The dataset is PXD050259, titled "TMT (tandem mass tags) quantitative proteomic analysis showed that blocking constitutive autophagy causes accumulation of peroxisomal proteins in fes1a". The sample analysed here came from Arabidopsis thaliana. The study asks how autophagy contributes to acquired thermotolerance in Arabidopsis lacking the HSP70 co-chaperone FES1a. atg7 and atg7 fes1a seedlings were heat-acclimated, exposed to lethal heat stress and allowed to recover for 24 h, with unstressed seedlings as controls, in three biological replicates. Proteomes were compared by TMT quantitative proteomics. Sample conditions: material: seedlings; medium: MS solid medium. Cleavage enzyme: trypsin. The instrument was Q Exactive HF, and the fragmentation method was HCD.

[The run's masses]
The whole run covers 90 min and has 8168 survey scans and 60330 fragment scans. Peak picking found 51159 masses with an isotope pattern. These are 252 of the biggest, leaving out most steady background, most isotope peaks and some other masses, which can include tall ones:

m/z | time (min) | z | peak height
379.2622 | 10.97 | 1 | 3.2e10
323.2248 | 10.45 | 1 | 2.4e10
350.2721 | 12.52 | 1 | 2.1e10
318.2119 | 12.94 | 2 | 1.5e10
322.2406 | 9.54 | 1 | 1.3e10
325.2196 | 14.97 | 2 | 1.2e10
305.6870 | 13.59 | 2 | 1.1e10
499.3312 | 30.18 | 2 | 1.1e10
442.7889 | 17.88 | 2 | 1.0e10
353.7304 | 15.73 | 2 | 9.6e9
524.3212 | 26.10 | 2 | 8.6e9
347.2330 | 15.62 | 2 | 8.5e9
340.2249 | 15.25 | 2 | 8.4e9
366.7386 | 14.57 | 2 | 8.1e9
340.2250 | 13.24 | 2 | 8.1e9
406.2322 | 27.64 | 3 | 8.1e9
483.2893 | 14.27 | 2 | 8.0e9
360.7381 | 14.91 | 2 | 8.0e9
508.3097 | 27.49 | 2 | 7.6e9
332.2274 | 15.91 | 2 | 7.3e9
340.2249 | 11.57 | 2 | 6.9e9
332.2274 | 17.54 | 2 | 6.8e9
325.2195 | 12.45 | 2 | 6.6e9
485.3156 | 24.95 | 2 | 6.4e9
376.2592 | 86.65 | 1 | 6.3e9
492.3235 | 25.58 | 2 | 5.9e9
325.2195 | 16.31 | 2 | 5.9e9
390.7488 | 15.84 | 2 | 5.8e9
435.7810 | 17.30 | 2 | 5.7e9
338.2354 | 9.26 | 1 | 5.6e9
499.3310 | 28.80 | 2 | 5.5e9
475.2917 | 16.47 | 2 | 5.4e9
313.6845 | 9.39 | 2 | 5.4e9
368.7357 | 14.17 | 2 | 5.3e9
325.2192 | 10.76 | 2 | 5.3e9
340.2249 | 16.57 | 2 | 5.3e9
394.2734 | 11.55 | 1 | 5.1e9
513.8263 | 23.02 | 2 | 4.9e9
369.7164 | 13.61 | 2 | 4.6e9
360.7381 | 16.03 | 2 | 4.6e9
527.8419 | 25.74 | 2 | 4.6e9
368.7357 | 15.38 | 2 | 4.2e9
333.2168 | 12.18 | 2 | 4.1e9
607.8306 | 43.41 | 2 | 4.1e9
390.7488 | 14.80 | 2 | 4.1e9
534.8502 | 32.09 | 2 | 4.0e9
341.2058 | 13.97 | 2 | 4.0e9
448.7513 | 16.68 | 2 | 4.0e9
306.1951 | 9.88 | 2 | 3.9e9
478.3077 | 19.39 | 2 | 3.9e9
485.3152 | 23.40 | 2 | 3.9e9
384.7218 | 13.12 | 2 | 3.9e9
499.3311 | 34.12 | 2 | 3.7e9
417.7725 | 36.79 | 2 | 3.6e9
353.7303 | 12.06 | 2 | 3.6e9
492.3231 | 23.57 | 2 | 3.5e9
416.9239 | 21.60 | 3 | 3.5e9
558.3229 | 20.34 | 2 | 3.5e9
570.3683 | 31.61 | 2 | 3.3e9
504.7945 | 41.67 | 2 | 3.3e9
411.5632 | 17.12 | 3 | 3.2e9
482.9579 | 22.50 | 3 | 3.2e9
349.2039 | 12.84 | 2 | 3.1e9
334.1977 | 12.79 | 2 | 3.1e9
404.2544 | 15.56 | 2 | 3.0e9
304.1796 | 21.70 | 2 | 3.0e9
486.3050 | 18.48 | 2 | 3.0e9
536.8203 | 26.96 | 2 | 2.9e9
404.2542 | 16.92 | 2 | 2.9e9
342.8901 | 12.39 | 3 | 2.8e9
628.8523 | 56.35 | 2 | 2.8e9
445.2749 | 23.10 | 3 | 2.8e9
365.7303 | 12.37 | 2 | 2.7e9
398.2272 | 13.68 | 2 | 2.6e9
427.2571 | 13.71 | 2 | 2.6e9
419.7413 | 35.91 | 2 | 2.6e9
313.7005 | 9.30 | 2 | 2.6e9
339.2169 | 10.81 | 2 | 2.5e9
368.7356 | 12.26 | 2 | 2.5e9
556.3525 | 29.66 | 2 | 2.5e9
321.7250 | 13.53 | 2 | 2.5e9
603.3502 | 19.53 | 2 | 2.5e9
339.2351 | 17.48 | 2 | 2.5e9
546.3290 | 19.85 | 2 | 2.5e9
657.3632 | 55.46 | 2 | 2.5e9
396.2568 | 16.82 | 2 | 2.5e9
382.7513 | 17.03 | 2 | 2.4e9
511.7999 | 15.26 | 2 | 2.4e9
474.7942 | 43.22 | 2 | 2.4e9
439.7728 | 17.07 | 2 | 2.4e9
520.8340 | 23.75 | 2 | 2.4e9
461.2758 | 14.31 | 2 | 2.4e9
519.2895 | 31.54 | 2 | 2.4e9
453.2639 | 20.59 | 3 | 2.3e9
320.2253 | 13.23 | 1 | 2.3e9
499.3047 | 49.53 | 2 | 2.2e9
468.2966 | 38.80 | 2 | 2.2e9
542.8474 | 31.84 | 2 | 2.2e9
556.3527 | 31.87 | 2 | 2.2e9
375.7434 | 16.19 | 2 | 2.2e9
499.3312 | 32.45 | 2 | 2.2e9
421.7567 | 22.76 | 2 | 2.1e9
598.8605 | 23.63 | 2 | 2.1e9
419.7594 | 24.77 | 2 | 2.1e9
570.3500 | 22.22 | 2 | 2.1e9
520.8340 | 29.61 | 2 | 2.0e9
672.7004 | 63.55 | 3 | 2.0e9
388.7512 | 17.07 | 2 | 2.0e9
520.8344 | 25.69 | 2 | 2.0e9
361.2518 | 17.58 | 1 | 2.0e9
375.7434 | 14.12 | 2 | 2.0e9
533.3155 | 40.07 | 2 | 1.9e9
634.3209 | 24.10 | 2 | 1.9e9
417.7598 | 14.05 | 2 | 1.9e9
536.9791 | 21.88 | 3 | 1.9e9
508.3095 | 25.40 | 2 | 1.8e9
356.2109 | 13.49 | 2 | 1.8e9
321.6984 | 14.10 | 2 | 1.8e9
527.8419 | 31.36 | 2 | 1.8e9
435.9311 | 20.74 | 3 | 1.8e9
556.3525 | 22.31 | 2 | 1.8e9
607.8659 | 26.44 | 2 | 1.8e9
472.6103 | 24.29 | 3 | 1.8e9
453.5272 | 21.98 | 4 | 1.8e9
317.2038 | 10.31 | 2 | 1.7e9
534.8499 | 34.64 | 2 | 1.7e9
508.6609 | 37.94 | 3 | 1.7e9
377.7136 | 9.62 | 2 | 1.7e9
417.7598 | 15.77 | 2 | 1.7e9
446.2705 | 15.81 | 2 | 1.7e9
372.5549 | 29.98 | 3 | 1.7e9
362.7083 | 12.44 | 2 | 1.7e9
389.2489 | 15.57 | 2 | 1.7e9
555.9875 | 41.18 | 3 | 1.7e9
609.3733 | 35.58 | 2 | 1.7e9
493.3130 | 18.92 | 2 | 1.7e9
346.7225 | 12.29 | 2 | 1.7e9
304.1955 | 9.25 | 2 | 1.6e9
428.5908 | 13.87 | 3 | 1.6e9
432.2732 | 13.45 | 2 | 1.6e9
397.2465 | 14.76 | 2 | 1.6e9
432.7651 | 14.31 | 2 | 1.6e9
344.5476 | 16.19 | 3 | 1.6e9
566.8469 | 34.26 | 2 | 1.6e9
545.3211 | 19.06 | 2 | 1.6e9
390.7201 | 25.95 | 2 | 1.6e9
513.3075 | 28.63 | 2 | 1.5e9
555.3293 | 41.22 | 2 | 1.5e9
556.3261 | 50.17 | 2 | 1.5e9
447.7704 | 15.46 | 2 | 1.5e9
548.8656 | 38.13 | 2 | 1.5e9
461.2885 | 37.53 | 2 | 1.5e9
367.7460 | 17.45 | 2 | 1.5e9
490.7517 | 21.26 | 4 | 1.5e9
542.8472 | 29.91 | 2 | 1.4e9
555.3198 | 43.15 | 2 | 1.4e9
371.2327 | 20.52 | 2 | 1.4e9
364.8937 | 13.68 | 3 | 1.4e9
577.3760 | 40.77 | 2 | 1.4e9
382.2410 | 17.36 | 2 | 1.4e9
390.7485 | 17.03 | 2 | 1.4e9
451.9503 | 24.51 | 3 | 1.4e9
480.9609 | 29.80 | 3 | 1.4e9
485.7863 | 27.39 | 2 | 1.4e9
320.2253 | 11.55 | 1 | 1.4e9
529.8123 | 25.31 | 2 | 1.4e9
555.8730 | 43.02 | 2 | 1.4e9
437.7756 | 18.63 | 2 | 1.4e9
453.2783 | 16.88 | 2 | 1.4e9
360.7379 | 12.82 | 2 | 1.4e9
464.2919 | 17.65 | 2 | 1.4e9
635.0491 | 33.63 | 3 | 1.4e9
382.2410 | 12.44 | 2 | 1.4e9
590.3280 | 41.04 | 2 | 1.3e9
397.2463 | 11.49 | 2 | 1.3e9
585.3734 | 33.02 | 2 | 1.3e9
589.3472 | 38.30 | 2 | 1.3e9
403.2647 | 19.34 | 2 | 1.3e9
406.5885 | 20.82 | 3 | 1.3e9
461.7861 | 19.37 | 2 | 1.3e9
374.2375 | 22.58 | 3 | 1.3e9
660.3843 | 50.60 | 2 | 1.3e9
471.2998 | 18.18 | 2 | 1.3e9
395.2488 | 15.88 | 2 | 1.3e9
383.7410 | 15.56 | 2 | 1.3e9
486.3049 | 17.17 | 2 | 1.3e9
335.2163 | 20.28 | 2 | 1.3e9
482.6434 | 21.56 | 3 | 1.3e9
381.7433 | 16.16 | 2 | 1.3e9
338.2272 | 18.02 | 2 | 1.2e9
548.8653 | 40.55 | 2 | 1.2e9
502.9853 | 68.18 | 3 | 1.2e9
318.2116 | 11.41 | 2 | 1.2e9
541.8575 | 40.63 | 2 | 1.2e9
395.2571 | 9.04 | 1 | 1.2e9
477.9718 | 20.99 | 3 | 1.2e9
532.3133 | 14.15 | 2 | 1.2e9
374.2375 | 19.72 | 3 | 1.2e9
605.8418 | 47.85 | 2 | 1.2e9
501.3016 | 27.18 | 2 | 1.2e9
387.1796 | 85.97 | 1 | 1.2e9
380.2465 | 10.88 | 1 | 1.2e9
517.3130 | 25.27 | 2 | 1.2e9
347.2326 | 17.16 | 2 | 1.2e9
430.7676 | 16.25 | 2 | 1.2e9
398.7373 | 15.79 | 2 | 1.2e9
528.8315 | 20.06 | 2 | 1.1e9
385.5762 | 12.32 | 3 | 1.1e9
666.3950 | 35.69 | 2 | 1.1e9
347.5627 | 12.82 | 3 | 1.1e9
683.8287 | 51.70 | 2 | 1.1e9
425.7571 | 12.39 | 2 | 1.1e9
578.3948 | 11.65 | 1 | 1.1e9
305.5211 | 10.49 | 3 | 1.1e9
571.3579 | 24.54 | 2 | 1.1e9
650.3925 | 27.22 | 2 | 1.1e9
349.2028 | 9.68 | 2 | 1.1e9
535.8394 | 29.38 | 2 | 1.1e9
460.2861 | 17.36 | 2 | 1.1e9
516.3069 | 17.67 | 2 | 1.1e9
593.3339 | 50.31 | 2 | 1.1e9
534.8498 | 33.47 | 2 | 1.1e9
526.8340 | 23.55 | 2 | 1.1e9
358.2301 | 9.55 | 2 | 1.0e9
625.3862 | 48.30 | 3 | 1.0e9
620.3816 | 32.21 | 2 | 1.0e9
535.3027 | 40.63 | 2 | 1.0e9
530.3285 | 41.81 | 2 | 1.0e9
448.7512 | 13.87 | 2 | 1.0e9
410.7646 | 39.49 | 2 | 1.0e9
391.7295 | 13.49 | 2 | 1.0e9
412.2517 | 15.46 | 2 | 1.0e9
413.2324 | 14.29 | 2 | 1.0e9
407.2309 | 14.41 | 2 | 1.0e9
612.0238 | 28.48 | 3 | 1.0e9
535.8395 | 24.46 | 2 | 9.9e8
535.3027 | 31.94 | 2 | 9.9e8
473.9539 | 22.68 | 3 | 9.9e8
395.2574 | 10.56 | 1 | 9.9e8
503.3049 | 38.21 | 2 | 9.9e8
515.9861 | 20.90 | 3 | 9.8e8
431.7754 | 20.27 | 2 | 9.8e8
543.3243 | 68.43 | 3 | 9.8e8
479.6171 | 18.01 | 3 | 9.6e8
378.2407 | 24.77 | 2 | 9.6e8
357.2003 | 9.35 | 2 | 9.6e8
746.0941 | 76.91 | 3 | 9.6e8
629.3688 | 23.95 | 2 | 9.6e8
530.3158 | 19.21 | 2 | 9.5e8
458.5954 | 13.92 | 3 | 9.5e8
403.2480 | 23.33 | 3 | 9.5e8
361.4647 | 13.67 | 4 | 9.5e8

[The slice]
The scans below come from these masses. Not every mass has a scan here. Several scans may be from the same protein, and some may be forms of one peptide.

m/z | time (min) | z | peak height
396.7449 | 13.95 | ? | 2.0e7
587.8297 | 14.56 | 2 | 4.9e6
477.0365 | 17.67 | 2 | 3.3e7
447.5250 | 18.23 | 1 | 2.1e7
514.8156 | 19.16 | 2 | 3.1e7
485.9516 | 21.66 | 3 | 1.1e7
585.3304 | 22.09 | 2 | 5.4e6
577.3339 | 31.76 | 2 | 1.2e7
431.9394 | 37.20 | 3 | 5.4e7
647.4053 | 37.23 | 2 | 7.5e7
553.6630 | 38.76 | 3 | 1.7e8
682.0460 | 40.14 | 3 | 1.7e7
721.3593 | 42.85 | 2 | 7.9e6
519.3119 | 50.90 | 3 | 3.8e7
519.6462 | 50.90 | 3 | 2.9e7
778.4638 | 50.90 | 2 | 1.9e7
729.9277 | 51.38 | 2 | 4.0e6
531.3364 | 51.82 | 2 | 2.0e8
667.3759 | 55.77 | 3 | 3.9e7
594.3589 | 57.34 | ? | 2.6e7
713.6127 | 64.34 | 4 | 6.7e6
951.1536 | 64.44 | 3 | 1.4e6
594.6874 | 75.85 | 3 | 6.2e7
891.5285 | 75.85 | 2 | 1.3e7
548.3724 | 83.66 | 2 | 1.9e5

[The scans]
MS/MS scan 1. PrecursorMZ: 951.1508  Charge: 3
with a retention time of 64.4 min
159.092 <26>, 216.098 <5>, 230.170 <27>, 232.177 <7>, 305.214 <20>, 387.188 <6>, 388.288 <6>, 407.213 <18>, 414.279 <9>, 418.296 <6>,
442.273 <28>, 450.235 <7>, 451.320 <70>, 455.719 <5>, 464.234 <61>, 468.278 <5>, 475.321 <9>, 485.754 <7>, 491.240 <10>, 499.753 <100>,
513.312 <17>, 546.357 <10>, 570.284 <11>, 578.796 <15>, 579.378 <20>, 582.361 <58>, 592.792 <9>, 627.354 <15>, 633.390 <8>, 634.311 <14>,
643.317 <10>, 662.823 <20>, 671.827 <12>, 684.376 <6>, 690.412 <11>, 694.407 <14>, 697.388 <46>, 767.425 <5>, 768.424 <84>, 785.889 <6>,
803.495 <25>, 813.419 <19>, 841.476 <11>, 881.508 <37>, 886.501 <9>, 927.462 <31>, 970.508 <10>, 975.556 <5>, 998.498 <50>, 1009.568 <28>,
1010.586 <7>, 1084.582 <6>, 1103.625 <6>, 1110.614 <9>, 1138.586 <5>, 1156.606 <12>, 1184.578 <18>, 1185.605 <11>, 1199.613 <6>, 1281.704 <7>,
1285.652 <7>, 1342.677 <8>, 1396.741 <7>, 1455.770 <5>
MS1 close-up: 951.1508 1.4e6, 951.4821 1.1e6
Fragment assignments:
m/z 159.092: immonium W
m/z 216.098: internal NT
m/z 305.214: tag ion
m/z 387.188: internal TGID
m/z 407.213: b5++
m/z 414.279: a1
m/z 442.273: b1
m/z 451.320: y1
m/z 455.719: b6-NH3++
m/z 464.234: b6++
m/z 491.240: b7-NH3++
m/z 499.753: b7++
m/z 513.312: b2
m/z 582.361: y2
m/z 592.792: b8++
m/z 627.354: b3
m/z 634.311: b9-H2O++
m/z 643.317: b9++
m/z 662.823: b10-H2O++
m/z 671.827: b10++
m/z 684.376: b4
m/z 697.388: y3
m/z 768.424: y4
m/z 785.889: b12++
m/z 813.419: b5
m/z 881.508: y5
m/z 927.462: b6
m/z 970.508: a7
m/z 998.498: b7
m/z 1009.568: y7
m/z 1110.614: y8
m/z 1184.578: b8
Putative IDs:
1. [+304.2071]-HANGENAWTGIDGNTGAIADMK[+304.2071] (confidence 99%)

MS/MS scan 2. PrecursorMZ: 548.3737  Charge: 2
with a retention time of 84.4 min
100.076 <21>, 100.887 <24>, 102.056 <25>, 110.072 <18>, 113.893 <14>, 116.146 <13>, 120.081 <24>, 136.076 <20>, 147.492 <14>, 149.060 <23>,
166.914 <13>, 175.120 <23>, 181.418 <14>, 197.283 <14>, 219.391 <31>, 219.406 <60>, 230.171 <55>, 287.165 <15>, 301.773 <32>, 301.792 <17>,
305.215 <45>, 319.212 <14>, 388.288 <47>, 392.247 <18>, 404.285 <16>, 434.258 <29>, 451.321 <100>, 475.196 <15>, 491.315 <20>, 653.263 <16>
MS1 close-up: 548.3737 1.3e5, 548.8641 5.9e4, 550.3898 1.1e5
Fragment assignments: none
Putative IDs: unassigned

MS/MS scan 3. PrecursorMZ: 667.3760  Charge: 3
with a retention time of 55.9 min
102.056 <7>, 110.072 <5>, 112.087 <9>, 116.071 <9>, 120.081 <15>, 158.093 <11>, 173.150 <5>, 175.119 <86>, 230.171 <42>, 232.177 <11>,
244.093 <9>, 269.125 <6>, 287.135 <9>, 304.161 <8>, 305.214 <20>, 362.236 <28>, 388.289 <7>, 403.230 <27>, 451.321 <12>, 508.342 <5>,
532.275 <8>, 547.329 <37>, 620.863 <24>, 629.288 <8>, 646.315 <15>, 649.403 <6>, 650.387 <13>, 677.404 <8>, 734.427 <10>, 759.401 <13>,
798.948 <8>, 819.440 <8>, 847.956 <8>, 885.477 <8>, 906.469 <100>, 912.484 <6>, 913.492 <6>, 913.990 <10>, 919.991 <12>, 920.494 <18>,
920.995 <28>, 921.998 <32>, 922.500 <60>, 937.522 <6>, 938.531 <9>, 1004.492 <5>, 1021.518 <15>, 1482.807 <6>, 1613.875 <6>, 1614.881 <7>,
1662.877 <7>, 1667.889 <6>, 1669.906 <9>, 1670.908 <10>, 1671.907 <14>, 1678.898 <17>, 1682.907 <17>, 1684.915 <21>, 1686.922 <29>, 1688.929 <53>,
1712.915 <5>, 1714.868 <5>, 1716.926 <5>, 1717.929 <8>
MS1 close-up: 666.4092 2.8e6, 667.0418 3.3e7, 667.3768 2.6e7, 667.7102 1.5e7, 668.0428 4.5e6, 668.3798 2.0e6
Fragment assignments:
m/z 102.056: immonium E
m/z 112.087: immonium R-NH3
m/z 120.081: immonium F
m/z 158.093: y1-NH3
m/z 175.119: y1
m/z 244.093: internal NE
m/z 287.135: y2-NH3
m/z 304.161: y2
m/z 305.214: tag ion
m/z 362.236: b1
m/z 403.230: y3
m/z 532.275: y4
m/z 547.329: b5++
m/z 620.863: b6++
m/z 629.288: y5-NH3
m/z 646.315: y5
m/z 677.404: b7++
m/z 734.427: b8++
m/z 759.401: y6
m/z 798.948: b9++
m/z 819.440: y11++
m/z 906.469: y7
Putative IDs:
1. [+304.2071]-GPSK[+304.2071]DFINEVER picked at isotope +1 (confidence 99%)

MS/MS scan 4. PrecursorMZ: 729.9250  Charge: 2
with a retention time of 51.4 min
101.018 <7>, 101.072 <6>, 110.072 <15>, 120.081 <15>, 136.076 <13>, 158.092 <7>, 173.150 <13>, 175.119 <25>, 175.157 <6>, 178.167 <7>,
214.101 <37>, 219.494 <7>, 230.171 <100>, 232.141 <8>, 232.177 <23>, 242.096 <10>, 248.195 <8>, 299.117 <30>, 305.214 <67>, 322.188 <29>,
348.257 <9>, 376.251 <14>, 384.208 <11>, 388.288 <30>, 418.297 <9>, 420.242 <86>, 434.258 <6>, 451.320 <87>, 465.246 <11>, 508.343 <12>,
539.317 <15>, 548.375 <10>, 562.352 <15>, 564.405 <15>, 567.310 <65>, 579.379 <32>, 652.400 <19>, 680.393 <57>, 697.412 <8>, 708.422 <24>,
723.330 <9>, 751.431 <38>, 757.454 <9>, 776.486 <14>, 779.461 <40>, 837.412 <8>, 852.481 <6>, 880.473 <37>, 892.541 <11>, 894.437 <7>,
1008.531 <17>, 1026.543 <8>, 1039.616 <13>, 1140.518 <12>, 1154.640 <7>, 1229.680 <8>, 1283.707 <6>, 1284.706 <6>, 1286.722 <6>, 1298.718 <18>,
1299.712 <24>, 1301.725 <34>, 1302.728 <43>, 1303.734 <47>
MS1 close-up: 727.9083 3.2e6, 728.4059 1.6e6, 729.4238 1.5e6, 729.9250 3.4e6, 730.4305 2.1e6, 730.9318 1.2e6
Fragment assignments:
m/z 101.072: immonium Q
m/z 120.081: immonium F
m/z 305.214: tag ion
m/z 420.242: b1
m/z 451.320: y1
m/z 539.317: a2
m/z 562.352: y2-NH3
m/z 567.310: b2
m/z 579.379: y2
m/z 652.400: a3
m/z 680.393: b3
m/z 708.422: y3
m/z 751.431: b4
m/z 779.461: y4
m/z 852.481: a5
m/z 880.473: b5
m/z 892.541: y5
m/z 1008.531: b6
m/z 1039.616: y6
Putative IDs:
1. [+304.2071]-DFIAEQK[+304.2071] (confidence 99%)

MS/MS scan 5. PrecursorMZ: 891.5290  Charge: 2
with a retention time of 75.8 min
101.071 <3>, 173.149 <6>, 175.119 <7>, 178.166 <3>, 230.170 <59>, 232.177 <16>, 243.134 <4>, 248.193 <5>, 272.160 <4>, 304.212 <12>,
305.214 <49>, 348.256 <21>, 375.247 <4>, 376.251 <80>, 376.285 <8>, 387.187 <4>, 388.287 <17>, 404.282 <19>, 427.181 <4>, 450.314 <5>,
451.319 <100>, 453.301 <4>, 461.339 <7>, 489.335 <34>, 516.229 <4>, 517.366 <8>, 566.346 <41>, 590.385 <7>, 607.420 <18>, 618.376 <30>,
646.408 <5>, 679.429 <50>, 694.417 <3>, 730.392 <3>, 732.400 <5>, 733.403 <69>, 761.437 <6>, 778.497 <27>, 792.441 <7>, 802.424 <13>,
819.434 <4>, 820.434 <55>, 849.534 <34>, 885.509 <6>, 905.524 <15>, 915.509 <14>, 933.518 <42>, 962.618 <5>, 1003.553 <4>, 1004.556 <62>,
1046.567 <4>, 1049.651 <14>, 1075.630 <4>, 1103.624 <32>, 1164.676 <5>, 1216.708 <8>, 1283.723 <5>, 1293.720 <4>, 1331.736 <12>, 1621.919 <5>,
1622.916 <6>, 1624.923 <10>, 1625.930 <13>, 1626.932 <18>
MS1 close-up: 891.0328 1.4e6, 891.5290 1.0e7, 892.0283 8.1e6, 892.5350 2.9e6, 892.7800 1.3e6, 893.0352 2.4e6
Fragment assignments:
m/z 243.134: internal LE
m/z 272.160: internal SIA
m/z 305.214: tag ion
m/z 348.256: a1
m/z 376.251: b1
m/z 387.187: internal DSIA
m/z 451.319: y1
m/z 461.339: a2
m/z 489.335: b2
m/z 566.346: y2
m/z 590.385: a3
m/z 618.376: b3
m/z 679.429: y3
m/z 733.403: b4
m/z 778.497: y4
m/z 792.441: a5
m/z 802.424: b5-H2O
m/z 820.434: b5
m/z 849.534: y5
m/z 905.524: a6
m/z 915.509: b6-H2O
m/z 933.518: b6
m/z 962.618: y6
m/z 1004.556: b7
m/z 1049.651: y7
m/z 1075.630: a8
m/z 1103.624: b8
m/z 1164.676: y8
m/z 1216.708: b9
m/z 1293.720: y9
m/z 1331.736: b10
Putative IDs:
1. [+304.2071]-ALEDSIAVLDK[+304.2071] (confidence 99%)

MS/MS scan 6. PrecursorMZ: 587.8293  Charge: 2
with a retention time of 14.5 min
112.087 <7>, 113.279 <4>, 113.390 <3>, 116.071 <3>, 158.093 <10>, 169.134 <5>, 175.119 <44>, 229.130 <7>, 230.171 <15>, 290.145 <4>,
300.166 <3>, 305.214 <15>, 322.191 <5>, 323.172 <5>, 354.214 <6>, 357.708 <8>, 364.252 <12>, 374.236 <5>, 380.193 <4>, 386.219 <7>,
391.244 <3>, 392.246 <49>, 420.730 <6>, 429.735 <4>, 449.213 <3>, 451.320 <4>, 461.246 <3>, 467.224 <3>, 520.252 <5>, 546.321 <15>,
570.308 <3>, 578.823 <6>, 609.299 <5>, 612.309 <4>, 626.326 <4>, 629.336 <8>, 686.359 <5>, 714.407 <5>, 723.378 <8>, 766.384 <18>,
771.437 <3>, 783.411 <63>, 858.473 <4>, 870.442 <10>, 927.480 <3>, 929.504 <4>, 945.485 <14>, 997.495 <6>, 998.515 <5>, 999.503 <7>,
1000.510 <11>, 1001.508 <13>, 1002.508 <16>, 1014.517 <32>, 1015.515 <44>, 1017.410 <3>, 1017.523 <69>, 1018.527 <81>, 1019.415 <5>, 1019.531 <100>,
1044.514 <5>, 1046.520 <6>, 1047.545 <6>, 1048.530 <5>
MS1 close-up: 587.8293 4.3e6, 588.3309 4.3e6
Fragment assignments:
m/z 112.087: immonium R-NH3
m/z 158.093: y1-NH3
m/z 175.119: y1
m/z 229.130: y2-NH3
m/z 300.166: y3-NH3
m/z 305.214: tag ion
m/z 323.172: internal PGPA
m/z 364.252: a1
m/z 380.193: internal PGPAG
m/z 386.219: y4-H2O
m/z 392.246: b1
m/z 461.246: y5
m/z 467.224: internal PGPAGS
m/z 546.321: b3
m/z 578.823: prec-H2O++
m/z 612.309: y7-NH3
m/z 629.336: y7
m/z 686.359: y8
m/z 714.407: b5
m/z 766.384: y9-NH3
m/z 771.437: b6
m/z 783.411: y9
m/z 858.473: b7
m/z 929.504: b8
Putative IDs:
1. [+304.2071]-SPGPAGSAAR (confidence 99%)

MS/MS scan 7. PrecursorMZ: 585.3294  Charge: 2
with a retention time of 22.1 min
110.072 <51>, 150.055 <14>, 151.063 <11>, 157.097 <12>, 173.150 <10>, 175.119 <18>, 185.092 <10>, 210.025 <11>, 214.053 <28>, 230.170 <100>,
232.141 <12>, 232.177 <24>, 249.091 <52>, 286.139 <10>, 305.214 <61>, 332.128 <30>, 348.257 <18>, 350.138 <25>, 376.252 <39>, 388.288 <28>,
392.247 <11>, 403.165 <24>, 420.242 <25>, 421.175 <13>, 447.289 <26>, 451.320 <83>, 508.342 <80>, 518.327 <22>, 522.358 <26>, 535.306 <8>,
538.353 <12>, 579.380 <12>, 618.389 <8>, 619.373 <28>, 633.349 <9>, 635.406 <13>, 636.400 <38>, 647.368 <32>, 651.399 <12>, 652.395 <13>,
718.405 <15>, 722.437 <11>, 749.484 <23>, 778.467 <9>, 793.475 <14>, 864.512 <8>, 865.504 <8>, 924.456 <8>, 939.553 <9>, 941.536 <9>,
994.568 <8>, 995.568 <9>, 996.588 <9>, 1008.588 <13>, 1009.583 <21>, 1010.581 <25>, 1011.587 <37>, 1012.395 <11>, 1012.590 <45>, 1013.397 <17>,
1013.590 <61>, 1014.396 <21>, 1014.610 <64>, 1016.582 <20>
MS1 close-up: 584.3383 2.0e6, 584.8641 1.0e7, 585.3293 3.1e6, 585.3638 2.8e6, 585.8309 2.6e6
Fragment assignments:
m/z 185.092: b2-CH4SO
m/z 249.091: b2
m/z 286.139: b3-CH4SO
m/z 305.214: tag ion
m/z 332.128: b3-H2O
m/z 350.138: b3
m/z 403.165: b4-H2O
m/z 421.175: b4
m/z 451.320: y1
m/z 508.342: y2
m/z 618.389: y3-H2O
m/z 619.373: y3-NH3
m/z 636.400: y3
m/z 749.484: y4
Putative IDs:
1. TM[+15.9949]TALQGK[+304.2071] (confidence 99%)

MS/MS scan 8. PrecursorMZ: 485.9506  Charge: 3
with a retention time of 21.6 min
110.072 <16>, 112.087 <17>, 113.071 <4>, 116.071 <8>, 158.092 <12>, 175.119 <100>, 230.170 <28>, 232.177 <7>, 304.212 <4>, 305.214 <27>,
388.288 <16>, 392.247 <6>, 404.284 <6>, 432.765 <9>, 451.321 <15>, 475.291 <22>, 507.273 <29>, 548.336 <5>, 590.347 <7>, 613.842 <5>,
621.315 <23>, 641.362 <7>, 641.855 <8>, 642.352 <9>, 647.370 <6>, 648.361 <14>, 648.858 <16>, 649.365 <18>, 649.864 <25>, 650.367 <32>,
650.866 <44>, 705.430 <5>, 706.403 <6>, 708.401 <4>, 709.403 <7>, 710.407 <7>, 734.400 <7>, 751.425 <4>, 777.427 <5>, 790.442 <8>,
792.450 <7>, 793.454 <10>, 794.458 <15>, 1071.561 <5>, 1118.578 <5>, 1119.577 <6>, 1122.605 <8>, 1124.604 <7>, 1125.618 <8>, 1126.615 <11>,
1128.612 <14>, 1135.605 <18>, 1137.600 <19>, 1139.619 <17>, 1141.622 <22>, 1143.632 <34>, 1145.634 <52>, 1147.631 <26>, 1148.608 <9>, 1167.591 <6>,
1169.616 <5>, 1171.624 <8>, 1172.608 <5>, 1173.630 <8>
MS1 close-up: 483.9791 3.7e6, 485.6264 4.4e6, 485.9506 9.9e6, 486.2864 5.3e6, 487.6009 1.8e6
Fragment assignments:
m/z 112.087: immonium R-NH3
m/z 158.092: y1-NH3
m/z 175.119: y1
m/z 305.214: tag ion
m/z 392.247: b1
m/z 475.291: y5++
m/z 507.273: b2
m/z 621.315: b3
m/z 641.362: b6++
m/z 706.403: a4
m/z 734.400: b4
Putative IDs:
1. [+304.2071]-SDNIK[+304.2071]DR (confidence 65%)

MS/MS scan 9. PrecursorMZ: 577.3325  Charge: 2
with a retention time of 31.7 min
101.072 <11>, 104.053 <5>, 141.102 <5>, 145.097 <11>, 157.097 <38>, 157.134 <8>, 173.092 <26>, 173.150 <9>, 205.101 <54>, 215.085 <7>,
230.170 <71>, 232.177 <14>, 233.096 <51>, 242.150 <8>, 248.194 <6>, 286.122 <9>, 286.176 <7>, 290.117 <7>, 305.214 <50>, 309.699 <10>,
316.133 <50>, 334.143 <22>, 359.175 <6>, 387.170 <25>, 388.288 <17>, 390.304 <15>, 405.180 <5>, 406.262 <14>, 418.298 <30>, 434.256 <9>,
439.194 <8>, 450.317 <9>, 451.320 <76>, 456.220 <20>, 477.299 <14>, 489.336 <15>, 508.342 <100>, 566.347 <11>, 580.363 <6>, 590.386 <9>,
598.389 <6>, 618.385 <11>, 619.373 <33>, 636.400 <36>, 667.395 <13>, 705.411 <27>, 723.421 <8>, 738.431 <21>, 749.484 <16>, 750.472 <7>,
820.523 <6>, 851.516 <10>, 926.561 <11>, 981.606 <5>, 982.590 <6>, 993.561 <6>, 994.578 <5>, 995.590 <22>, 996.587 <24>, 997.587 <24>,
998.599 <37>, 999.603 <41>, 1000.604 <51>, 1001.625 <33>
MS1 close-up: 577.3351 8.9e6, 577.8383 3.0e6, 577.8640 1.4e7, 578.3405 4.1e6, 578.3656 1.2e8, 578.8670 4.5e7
Compared with scan 7, the neutral mass is about 15.99 Da lighter. Recurring here: scan 7's y1, y2, y3 and y4. Moved by the same mass: scan 7's b2 to 233.096, b3 to 334.143, b4 to 405.180.
Fragment assignments:
m/z 101.072: immonium Q
m/z 104.053: immonium M
m/z 205.101: a2
m/z 215.085: b2-H2O
m/z 233.096: b2
m/z 286.176: internal TAL
m/z 305.214: tag ion
m/z 316.133: b3-H2O
m/z 334.143: b3
m/z 387.170: b4-H2O
m/z 405.180: b4
m/z 451.320: y1
m/z 508.342: y2
m/z 618.385: y3-H2O
m/z 619.373: y3-NH3
m/z 636.400: y3
m/z 749.484: y4
m/z 820.523: y5
Putative IDs:
1. TMTALQGK[+304.2071] (confidence 99%)

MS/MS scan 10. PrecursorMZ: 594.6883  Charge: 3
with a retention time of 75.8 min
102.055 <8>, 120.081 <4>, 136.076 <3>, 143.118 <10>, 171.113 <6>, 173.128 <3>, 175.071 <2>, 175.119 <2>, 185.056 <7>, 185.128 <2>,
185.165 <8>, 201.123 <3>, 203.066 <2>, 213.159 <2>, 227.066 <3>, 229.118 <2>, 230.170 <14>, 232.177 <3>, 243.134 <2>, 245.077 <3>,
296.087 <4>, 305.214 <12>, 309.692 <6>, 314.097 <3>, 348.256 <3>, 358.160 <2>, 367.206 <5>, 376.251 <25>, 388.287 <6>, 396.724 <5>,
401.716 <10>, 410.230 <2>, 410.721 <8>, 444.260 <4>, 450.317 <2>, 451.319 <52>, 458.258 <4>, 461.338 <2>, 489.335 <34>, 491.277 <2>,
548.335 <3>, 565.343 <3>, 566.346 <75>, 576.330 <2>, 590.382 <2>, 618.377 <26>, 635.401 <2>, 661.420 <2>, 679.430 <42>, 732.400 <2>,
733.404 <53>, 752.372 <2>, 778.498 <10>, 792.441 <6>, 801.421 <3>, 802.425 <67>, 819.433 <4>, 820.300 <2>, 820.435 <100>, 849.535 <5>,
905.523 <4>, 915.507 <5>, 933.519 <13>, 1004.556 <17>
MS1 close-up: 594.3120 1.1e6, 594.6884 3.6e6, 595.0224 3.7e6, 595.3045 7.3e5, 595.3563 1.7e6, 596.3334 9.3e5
The same neutral mass as scan 5, in a different charge state and at about the same time. The peaks in common include that scan's b5, b6, b7, y1, y2, y3, y4 and y5.
Fragment assignments:
m/z 102.055: immonium E
m/z 143.118: internal AV-CO
m/z 171.113: internal AV
m/z 173.128: internal SI-CO
m/z 175.071: internal DS-CO
m/z 185.056: internal DS-H2O
m/z 185.128: internal IA
m/z 185.165: internal VL-CO
m/z 201.123: internal SI
m/z 203.066: internal DS
m/z 213.159: internal VL
m/z 227.066: internal ED-H2O
m/z 229.118: internal LD
m/z 243.134: internal LE
m/z 245.077: internal ED
m/z 305.214: tag ion
m/z 348.256: a1
m/z 358.160: internal LED
m/z 376.251: b1
m/z 451.319: y1
m/z 461.338: a2
m/z 489.335: b2
m/z 548.335: y2-H2O
m/z 566.346: y2
m/z 590.382: a3
m/z 618.377: b3
m/z 661.420: y3-H2O
m/z 679.430: y3
m/z 733.404: b4
m/z 778.498: y4
m/z 792.441: a5
m/z 802.425: b5-H2O
m/z 820.435: b5
m/z 849.535: y5
m/z 905.523: a6
m/z 915.507: b6-H2O
m/z 933.519: b6
m/z 1004.556: b7
Putative IDs:
1. [+304.2071]-ALEDSIAVLDK[+304.2071] (confidence 99%)

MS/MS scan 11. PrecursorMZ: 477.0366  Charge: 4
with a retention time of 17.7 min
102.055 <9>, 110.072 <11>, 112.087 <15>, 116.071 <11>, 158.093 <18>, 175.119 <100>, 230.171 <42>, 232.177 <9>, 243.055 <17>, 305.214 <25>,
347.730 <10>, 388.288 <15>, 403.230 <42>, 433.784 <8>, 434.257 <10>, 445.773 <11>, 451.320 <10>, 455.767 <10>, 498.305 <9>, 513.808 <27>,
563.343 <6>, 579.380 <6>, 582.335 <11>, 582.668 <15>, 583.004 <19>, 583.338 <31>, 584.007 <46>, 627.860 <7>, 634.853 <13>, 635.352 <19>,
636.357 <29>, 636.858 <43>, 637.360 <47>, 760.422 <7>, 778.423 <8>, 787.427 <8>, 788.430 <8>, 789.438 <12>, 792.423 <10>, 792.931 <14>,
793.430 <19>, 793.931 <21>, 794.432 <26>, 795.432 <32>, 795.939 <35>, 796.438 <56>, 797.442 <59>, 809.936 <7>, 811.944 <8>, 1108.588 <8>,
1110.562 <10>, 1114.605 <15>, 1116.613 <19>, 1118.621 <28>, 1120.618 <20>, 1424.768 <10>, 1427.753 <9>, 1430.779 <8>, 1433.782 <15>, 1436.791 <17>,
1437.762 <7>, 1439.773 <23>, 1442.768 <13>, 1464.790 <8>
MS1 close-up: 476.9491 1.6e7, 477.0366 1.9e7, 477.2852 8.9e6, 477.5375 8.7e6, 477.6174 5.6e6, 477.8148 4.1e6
Fragment assignments:
m/z 102.055: immonium E
m/z 112.087: immonium R-NH3
m/z 158.093: y1-NH3
m/z 175.119: y1
m/z 305.214: tag ion
m/z 347.730: y3++
m/z 433.784: b2++
m/z 434.257: b1
m/z 455.767: y5++
m/z 498.305: b3++
Putative IDs:
1. [+304.2071]-EK[+304.2071]ESESK[+304.2071]R (confidence 70%)

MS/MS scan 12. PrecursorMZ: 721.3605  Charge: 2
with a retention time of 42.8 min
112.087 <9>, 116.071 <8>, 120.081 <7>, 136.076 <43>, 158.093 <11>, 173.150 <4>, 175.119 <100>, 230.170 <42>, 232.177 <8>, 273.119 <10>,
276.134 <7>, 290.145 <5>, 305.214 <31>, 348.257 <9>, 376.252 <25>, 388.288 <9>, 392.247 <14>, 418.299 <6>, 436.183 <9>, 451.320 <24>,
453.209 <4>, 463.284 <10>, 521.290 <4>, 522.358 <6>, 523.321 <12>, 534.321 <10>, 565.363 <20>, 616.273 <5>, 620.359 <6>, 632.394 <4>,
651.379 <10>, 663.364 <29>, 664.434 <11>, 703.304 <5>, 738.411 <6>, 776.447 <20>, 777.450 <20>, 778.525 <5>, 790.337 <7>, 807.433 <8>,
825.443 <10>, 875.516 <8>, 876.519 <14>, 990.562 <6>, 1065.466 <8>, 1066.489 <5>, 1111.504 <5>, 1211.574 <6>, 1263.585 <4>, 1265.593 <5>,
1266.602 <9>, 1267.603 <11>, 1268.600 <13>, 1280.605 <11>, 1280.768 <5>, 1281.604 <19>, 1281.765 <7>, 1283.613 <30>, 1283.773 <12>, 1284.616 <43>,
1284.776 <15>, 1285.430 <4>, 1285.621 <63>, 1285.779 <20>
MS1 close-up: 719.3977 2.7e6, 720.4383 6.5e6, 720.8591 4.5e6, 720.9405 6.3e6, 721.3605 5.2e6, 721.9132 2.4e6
Fragment assignments:
m/z 112.087: immonium R-NH3
m/z 120.081: immonium F
m/z 136.076: immonium Y
m/z 158.093: y1-NH3
m/z 175.119: y1
m/z 273.119: y2-NH3
m/z 290.145: y2
m/z 305.214: tag ion
m/z 348.257: a1
m/z 376.252: b1
m/z 436.183: y3-NH3
m/z 453.209: y3
m/z 523.321: b2
m/z 616.273: y4
m/z 651.379: b3
m/z 703.304: y5
m/z 738.411: b4
m/z 790.337: y6
m/z 807.433: b5-H2O
m/z 825.443: b5
m/z 1065.466: y8
m/z 1266.602: b8
m/z 1267.603: b8 isotope
m/z 1268.600: b8 2nd isotope
Putative IDs:
1. [+304.2071]-AFQSSYYDR picked at isotope +1 (confidence 99%)

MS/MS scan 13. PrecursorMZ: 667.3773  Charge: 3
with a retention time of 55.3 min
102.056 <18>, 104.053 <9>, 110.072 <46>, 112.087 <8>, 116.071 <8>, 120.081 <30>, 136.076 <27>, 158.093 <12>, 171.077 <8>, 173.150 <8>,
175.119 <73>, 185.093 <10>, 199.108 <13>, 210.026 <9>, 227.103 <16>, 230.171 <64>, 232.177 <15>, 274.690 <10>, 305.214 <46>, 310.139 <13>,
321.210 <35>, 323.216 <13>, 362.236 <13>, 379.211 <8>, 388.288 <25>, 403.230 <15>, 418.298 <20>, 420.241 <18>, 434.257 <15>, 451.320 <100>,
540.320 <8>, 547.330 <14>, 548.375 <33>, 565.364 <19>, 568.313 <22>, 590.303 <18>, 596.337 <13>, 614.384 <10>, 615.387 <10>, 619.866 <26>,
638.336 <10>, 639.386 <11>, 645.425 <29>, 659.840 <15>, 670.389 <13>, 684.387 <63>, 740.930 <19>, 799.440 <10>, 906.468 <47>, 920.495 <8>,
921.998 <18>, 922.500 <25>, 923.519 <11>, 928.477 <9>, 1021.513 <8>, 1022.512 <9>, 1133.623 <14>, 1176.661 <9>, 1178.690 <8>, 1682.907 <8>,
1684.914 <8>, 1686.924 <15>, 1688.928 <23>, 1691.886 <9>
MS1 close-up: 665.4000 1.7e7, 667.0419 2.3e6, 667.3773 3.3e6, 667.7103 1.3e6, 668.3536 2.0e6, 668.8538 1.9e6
Fragment assignments:
m/z 102.056: immonium E
m/z 112.087: immonium R-NH3
m/z 120.081: immonium F
m/z 158.093: y1-NH3
m/z 175.119: y1
m/z 305.214: tag ion
m/z 362.236: b1
m/z 403.230: y3
m/z 547.330: b5++
m/z 906.468: y7
Putative IDs:
1. [+304.2071]-GPSK[+304.2071]DFINEVER picked at isotope +1 (confidence 80%)

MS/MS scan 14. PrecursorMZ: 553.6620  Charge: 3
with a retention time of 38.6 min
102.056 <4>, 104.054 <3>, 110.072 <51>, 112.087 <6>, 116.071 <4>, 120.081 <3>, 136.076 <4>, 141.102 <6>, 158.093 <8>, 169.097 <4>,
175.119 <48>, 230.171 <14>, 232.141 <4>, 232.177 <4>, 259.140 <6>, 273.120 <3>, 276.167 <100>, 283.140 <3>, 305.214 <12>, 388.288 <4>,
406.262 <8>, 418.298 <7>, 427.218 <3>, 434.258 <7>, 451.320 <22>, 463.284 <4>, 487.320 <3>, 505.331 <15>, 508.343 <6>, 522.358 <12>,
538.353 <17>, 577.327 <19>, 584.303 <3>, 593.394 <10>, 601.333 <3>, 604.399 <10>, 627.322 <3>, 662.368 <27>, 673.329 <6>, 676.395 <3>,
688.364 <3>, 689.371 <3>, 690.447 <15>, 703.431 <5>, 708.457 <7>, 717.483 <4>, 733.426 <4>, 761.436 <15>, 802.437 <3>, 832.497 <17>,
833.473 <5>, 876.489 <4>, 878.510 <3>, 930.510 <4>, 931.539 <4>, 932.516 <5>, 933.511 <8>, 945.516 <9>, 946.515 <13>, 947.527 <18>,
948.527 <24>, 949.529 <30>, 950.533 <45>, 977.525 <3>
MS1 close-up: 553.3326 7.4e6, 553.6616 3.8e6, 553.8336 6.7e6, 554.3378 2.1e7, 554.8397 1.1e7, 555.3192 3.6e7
Fragment assignments:
m/z 102.056: immonium E
m/z 110.072: immonium H
m/z 305.214: tag ion
m/z 406.262: a1
m/z 434.258: b1
m/z 451.320: y1
m/z 505.331: y2-NH3
m/z 522.358: y2
m/z 593.394: y3
m/z 662.368: b3
m/z 690.447: y4
m/z 761.436: b4
Putative IDs:
1. [+304.2071]-ELDVAHPAAK[+304.2071] (confidence 99%)

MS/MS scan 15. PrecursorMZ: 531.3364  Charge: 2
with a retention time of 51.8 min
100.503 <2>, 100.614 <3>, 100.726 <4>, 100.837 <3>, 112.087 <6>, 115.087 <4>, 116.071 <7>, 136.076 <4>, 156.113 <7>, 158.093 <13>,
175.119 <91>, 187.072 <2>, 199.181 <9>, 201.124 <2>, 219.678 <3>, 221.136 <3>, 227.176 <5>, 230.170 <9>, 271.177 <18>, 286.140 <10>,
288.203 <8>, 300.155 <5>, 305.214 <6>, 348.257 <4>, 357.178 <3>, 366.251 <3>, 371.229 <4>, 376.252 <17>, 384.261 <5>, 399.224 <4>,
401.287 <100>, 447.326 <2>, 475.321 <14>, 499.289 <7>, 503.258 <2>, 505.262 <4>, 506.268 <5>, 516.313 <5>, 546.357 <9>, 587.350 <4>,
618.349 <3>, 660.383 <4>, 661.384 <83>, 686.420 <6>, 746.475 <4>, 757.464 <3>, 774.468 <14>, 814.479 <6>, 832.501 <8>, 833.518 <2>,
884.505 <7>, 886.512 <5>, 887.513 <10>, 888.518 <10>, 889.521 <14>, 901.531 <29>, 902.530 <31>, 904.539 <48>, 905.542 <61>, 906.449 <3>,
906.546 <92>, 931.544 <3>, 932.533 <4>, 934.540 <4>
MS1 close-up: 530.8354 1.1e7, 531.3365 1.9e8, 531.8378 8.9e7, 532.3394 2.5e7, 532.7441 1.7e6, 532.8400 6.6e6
Fragment assignments:
m/z 112.087: immonium R-NH3
m/z 158.093: y1-NH3
m/z 175.119: y1
m/z 187.072: internal AD
m/z 199.181: internal II-CO
m/z 227.176: internal II
m/z 271.177: y2-NH3
m/z 286.140: internal VAD
m/z 288.203: y2
m/z 300.155: internal ADI
m/z 305.214: tag ion
m/z 348.257: a1
m/z 376.252: b1
m/z 384.261: y3-NH3
m/z 399.224: internal VADI
m/z 401.287: y3
m/z 447.326: a2
m/z 475.321: b2
m/z 499.289: y4-NH3
m/z 516.313: y4
m/z 546.357: b3
m/z 587.350: y5
m/z 661.384: b4
m/z 686.420: y6
m/z 746.475: a5
m/z 774.468: b5
Putative IDs:
1. [+304.2071]-AVADIIR (confidence 99%)

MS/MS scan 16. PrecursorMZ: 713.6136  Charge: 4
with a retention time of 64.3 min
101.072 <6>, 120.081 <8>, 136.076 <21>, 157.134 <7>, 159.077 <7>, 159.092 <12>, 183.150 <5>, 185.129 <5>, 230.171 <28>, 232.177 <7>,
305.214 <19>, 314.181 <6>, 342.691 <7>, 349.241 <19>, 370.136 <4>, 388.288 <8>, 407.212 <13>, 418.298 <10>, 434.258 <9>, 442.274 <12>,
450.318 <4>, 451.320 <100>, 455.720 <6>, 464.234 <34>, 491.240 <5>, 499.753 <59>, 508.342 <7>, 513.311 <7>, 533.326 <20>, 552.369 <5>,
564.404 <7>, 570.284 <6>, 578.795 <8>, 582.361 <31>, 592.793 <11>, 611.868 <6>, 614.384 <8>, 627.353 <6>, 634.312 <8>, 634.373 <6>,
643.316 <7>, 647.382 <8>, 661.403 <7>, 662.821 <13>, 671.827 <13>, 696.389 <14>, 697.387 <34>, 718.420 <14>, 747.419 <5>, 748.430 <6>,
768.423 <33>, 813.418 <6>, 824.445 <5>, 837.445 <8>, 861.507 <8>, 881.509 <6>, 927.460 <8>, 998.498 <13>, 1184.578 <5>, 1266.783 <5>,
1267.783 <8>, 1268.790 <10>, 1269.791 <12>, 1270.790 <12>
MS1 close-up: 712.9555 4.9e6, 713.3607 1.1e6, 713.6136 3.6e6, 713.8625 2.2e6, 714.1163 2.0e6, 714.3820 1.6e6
The same neutral mass as scan 1, in a different charge state and at about the same time. Recurring here: that scan's b8++, b9++, b10++, y1, y2, y3, y4 and y5.
Fragment assignments:
m/z 157.134: internal AI-CO
m/z 159.077: internal TG
m/z 159.092: immonium W
m/z 185.129: internal AI
m/z 305.214: tag ion
m/z 314.181: b3++
m/z 342.691: b4++
m/z 407.212: b5++
m/z 442.274: b1
m/z 451.320: y1
m/z 455.720: b6-NH3++
m/z 464.234: b6++
m/z 491.240: b7-NH3++
m/z 499.753: b7++
m/z 513.311: b2
m/z 582.361: y2
m/z 592.793: b8++
m/z 627.353: b3
m/z 634.312: b9-H2O++
m/z 643.316: b9++
m/z 662.821: b10-H2O++
m/z 671.827: b10++
m/z 697.387: y3
m/z 768.423: y4
m/z 813.418: b5
m/z 881.509: y5
m/z 927.460: b6
m/z 998.498: b7
m/z 1184.578: b8
Putative IDs:
1. [+304.2071]-HANGENAWTGIDGNTGAIADMK[+304.2071] (confidence 99%)

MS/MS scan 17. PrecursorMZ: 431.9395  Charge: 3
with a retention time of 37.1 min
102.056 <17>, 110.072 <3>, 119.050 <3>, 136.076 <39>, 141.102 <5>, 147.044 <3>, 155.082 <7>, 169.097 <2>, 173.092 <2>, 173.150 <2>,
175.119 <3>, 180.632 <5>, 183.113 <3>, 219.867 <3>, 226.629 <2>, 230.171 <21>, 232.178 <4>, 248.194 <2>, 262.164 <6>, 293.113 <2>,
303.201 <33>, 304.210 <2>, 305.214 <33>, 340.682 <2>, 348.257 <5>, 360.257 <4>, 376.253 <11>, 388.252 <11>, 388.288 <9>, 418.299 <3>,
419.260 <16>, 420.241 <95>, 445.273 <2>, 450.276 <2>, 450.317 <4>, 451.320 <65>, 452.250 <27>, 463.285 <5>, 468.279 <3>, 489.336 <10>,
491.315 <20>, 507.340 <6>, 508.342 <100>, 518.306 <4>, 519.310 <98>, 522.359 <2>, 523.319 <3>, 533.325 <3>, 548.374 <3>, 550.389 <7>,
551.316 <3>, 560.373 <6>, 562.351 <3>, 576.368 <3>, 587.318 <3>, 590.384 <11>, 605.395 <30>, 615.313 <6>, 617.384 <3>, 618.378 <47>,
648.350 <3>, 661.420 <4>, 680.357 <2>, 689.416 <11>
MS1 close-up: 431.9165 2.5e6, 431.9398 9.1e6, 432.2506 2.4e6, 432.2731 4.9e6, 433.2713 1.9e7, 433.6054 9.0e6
Fragment assignments:
m/z 141.102: internal AP-CO
m/z 155.082: internal PG
m/z 169.097: internal AP
m/z 303.201: y3++
m/z 305.214: tag ion
m/z 388.252: y5++
m/z 420.241: b1
m/z 451.320: y1
m/z 491.315: a2
m/z 508.342: y2
m/z 519.310: b2
m/z 590.384: a3
m/z 605.395: y3
m/z 618.378: b3
m/z 661.420: a4
m/z 689.416: b4
Putative IDs:
1. [+304.2071]-DVVAPGK[+304.2071] (confidence 99%)

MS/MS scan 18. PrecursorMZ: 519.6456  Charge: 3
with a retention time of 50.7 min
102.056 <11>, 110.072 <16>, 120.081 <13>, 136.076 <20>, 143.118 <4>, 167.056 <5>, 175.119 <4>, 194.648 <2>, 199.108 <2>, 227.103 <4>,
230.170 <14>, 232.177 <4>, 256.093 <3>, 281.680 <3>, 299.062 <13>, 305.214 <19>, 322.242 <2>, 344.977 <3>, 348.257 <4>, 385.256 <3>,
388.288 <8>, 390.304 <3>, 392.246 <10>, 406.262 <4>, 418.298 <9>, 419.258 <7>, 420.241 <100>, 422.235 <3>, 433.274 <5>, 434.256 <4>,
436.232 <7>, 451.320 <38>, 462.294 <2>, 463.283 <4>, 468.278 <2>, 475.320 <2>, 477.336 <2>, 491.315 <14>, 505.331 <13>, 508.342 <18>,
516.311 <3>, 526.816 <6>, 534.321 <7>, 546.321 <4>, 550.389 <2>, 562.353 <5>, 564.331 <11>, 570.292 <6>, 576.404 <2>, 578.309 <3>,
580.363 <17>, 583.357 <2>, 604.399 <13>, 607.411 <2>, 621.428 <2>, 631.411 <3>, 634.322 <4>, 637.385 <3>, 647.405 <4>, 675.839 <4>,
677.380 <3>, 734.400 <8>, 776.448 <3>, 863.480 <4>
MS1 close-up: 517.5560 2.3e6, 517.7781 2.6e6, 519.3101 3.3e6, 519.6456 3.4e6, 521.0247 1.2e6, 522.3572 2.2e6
Fragment assignments:
m/z 102.056: immonium E
m/z 281.680: y2-H2O++
m/z 305.214: tag ion
m/z 392.246: b1
m/z 451.320: y1
m/z 463.283: b2
m/z 546.321: b3-H2O
m/z 562.353: y2-H2O
m/z 564.331: b3
m/z 580.363: y2
m/z 863.480: b6
Putative IDs:
1. [+304.2071]-SATIEGIEK[+304.2071] picked at isotope +1 (confidence 99%)

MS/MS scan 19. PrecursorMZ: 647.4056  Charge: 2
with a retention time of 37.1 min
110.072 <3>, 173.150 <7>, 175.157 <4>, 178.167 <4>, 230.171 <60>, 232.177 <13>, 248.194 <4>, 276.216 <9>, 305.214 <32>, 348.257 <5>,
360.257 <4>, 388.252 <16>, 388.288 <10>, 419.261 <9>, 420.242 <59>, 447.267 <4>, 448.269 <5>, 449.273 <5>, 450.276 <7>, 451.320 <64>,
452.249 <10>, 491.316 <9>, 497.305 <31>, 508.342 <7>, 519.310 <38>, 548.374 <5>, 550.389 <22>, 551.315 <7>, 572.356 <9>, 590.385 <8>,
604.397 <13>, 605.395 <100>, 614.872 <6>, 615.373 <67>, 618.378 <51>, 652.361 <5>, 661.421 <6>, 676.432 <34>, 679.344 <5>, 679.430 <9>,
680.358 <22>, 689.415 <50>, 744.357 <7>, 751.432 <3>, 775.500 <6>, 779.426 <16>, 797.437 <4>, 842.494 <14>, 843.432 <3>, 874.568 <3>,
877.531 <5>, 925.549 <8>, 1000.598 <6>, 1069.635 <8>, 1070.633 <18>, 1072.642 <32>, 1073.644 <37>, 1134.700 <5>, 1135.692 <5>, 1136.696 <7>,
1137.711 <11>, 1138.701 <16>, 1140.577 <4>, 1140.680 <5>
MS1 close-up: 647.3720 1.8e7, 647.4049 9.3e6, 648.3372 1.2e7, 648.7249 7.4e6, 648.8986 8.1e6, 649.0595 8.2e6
The same neutral mass as scan 17, in a different charge state and at about the same time. Shared peaks include that scan's b1, b2, b3, b4, y1, y2, y3 and y5++.
Fragment assignments:
m/z 305.214: tag ion
m/z 388.252: y5++
m/z 420.242: b1
m/z 451.320: y1
m/z 491.316: a2
m/z 508.342: y2
m/z 519.310: b2
m/z 590.385: a3
m/z 605.395: y3
m/z 618.378: b3
m/z 661.421: a4
m/z 676.432: y4
m/z 689.415: b4
m/z 775.500: y5
m/z 874.568: y6
Putative IDs:
1. [+304.2071]-DVVAPGK[+304.2071] (confidence 99%)

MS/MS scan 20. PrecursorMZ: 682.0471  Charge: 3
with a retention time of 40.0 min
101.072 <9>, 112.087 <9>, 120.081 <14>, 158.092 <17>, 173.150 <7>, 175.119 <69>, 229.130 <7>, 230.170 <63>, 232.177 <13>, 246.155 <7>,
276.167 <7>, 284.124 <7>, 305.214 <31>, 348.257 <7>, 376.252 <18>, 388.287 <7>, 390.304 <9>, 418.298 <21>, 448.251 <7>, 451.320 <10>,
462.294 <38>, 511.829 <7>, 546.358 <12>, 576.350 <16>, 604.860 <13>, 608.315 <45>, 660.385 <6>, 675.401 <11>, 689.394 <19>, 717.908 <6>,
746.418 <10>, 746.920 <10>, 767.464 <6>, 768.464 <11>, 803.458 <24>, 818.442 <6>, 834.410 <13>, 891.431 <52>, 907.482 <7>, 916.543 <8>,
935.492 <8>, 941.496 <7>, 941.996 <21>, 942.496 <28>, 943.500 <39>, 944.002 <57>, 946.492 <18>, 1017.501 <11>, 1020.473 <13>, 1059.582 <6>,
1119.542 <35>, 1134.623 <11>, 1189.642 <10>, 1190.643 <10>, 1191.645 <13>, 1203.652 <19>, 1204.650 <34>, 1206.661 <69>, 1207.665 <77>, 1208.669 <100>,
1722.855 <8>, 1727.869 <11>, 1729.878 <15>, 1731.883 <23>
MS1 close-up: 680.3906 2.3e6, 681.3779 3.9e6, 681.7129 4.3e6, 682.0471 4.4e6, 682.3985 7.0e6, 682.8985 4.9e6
Fragment assignments:
m/z 101.072: immonium Q
m/z 112.087: immonium R-NH3
m/z 120.081: immonium F
m/z 158.092: y1-NH3
m/z 175.119: y1
m/z 276.167: y2
m/z 284.124: internal EGP
m/z 305.214: tag ion
m/z 348.257: a1
m/z 376.252: b1
m/z 462.294: b3++
m/z 511.829: b4++
m/z 576.350: b5++
m/z 604.860: b6++
m/z 608.315: y5
m/z 717.908: b8++
m/z 746.418: b9++
m/z 746.920: b9++ isotope
m/z 834.410: y7
m/z 891.431: y8
m/z 1020.473: y9
m/z 1119.542: y10
Putative IDs:
1. [+304.2071]-AK[+304.2071]DVEGPEGFQTR picked at isotope +2 (confidence 99%)

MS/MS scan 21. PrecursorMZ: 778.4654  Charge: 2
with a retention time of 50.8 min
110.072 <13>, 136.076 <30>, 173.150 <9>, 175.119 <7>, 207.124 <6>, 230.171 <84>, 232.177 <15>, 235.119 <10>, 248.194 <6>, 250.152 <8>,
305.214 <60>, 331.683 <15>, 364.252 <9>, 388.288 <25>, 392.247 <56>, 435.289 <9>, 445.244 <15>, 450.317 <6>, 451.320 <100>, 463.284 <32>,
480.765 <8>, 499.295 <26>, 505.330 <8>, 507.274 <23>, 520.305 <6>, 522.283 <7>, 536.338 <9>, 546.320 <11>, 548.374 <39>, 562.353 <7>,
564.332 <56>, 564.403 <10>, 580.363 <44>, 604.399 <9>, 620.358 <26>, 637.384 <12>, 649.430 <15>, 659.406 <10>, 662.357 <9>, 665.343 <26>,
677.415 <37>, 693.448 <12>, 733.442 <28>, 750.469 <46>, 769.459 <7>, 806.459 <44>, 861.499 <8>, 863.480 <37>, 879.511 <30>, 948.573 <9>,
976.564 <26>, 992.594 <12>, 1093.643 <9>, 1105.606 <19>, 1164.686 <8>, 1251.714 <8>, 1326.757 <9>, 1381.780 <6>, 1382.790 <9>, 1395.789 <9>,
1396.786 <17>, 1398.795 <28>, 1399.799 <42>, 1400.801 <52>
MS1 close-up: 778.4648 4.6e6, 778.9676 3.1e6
Fragment assignments:
m/z 305.214: tag ion
m/z 364.252: a1
m/z 392.247: b1
m/z 435.289: a2
m/z 451.320: y1
m/z 463.284: b2
m/z 536.338: a3
m/z 546.320: b3-H2O
m/z 562.353: y2-H2O
m/z 564.332: b3
m/z 580.363: y2
m/z 659.406: b4-H2O
m/z 677.415: b4
m/z 693.448: y3
m/z 733.442: y4-NH3
m/z 750.469: y4
m/z 769.459: prec-H2O++
m/z 806.459: b5
m/z 861.499: y5-H2O
m/z 863.480: b6
m/z 879.511: y5
m/z 948.573: a7
m/z 976.564: b7
m/z 992.594: y6
m/z 1093.643: y7
m/z 1105.606: b8
m/z 1164.686: y8
Putative IDs:
1. [+304.2071]-SATIEGIEK[+304.2071] (confidence 99%)

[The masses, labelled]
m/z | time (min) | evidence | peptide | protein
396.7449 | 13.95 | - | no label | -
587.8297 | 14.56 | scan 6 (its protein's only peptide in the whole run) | [+304.2071]-SPGPAGSAAR | SMEK1 (rests on one peptide)
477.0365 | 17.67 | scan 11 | [+304.2071]-EK[+304.2071]ESESK[+304.2071]R (uncertain) | LUC7RL, if the peptide is right
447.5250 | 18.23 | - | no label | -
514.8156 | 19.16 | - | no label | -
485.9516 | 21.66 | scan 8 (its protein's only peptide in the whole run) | [+304.2071]-SDNIK[+304.2071]DR (uncertain) | LOH1, if the peptide is right (rests on one peptide)
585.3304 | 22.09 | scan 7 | TM[+15.9949]TALQGK[+304.2071] | CCT3
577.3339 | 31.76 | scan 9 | TMTALQGK[+304.2071] | CCT3
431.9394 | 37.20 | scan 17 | [+304.2071]-DVVAPGK[+304.2071] | CCT3
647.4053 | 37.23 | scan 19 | [+304.2071]-DVVAPGK[+304.2071] | CCT3
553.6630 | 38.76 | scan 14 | [+304.2071]-ELDVAHPAAK[+304.2071] | CCT3
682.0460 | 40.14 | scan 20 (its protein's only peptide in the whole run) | [+304.2071]-AK[+304.2071]DVEGPEGFQTR picked at isotope +2 | PIP2-2 (rests on one peptide)
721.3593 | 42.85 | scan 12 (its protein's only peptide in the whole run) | [+304.2071]-AFQSSYYDR picked at isotope +1 | PIP2-2 (rests on one peptide)
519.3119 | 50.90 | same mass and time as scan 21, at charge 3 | [+304.2071]-SATIEGIEK[+304.2071] | CCT3
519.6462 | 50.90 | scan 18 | [+304.2071]-SATIEGIEK[+304.2071] picked at isotope +1 | CCT3
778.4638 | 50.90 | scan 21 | [+304.2071]-SATIEGIEK[+304.2071] | CCT3
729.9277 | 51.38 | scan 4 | [+304.2071]-DFIAEQK[+304.2071] | LUC7RL
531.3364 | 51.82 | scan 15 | [+304.2071]-AVADIIR | CCT3
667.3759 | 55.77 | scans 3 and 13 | [+304.2071]-GPSK[+304.2071]DFINEVER picked at isotope +1 | CCT3
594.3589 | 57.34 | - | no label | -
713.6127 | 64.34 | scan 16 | [+304.2071]-HANGENAWTGIDGNTGAIADMK[+304.2071] | CCT3
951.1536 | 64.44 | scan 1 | [+304.2071]-HANGENAWTGIDGNTGAIADMK[+304.2071] | CCT3
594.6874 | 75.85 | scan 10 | [+304.2071]-ALEDSIAVLDK[+304.2071] | CCT3
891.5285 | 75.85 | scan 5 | [+304.2071]-ALEDSIAVLDK[+304.2071] | CCT3
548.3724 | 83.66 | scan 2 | no label | -

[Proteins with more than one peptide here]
- Scans 1, 3, 5, 7, 9, 10, 14, 15, 16, 17, 18, 19 and 21: 8 peptides of T-complex protein 1 subunit gamma (CCT3, Q84WV1). These scans cover residues 30-36, 67-76, 127-137, 222-228, 378-389, 426-434 and 462-491 of its 555 residues. Scan 13 may belong here too.
- Scans 12 and 20: 2 peptides of Aquaporin PIP2-2 (PIP2-2, P43287). These scans cover residues 2-14 and 143-151 of its 285 residues.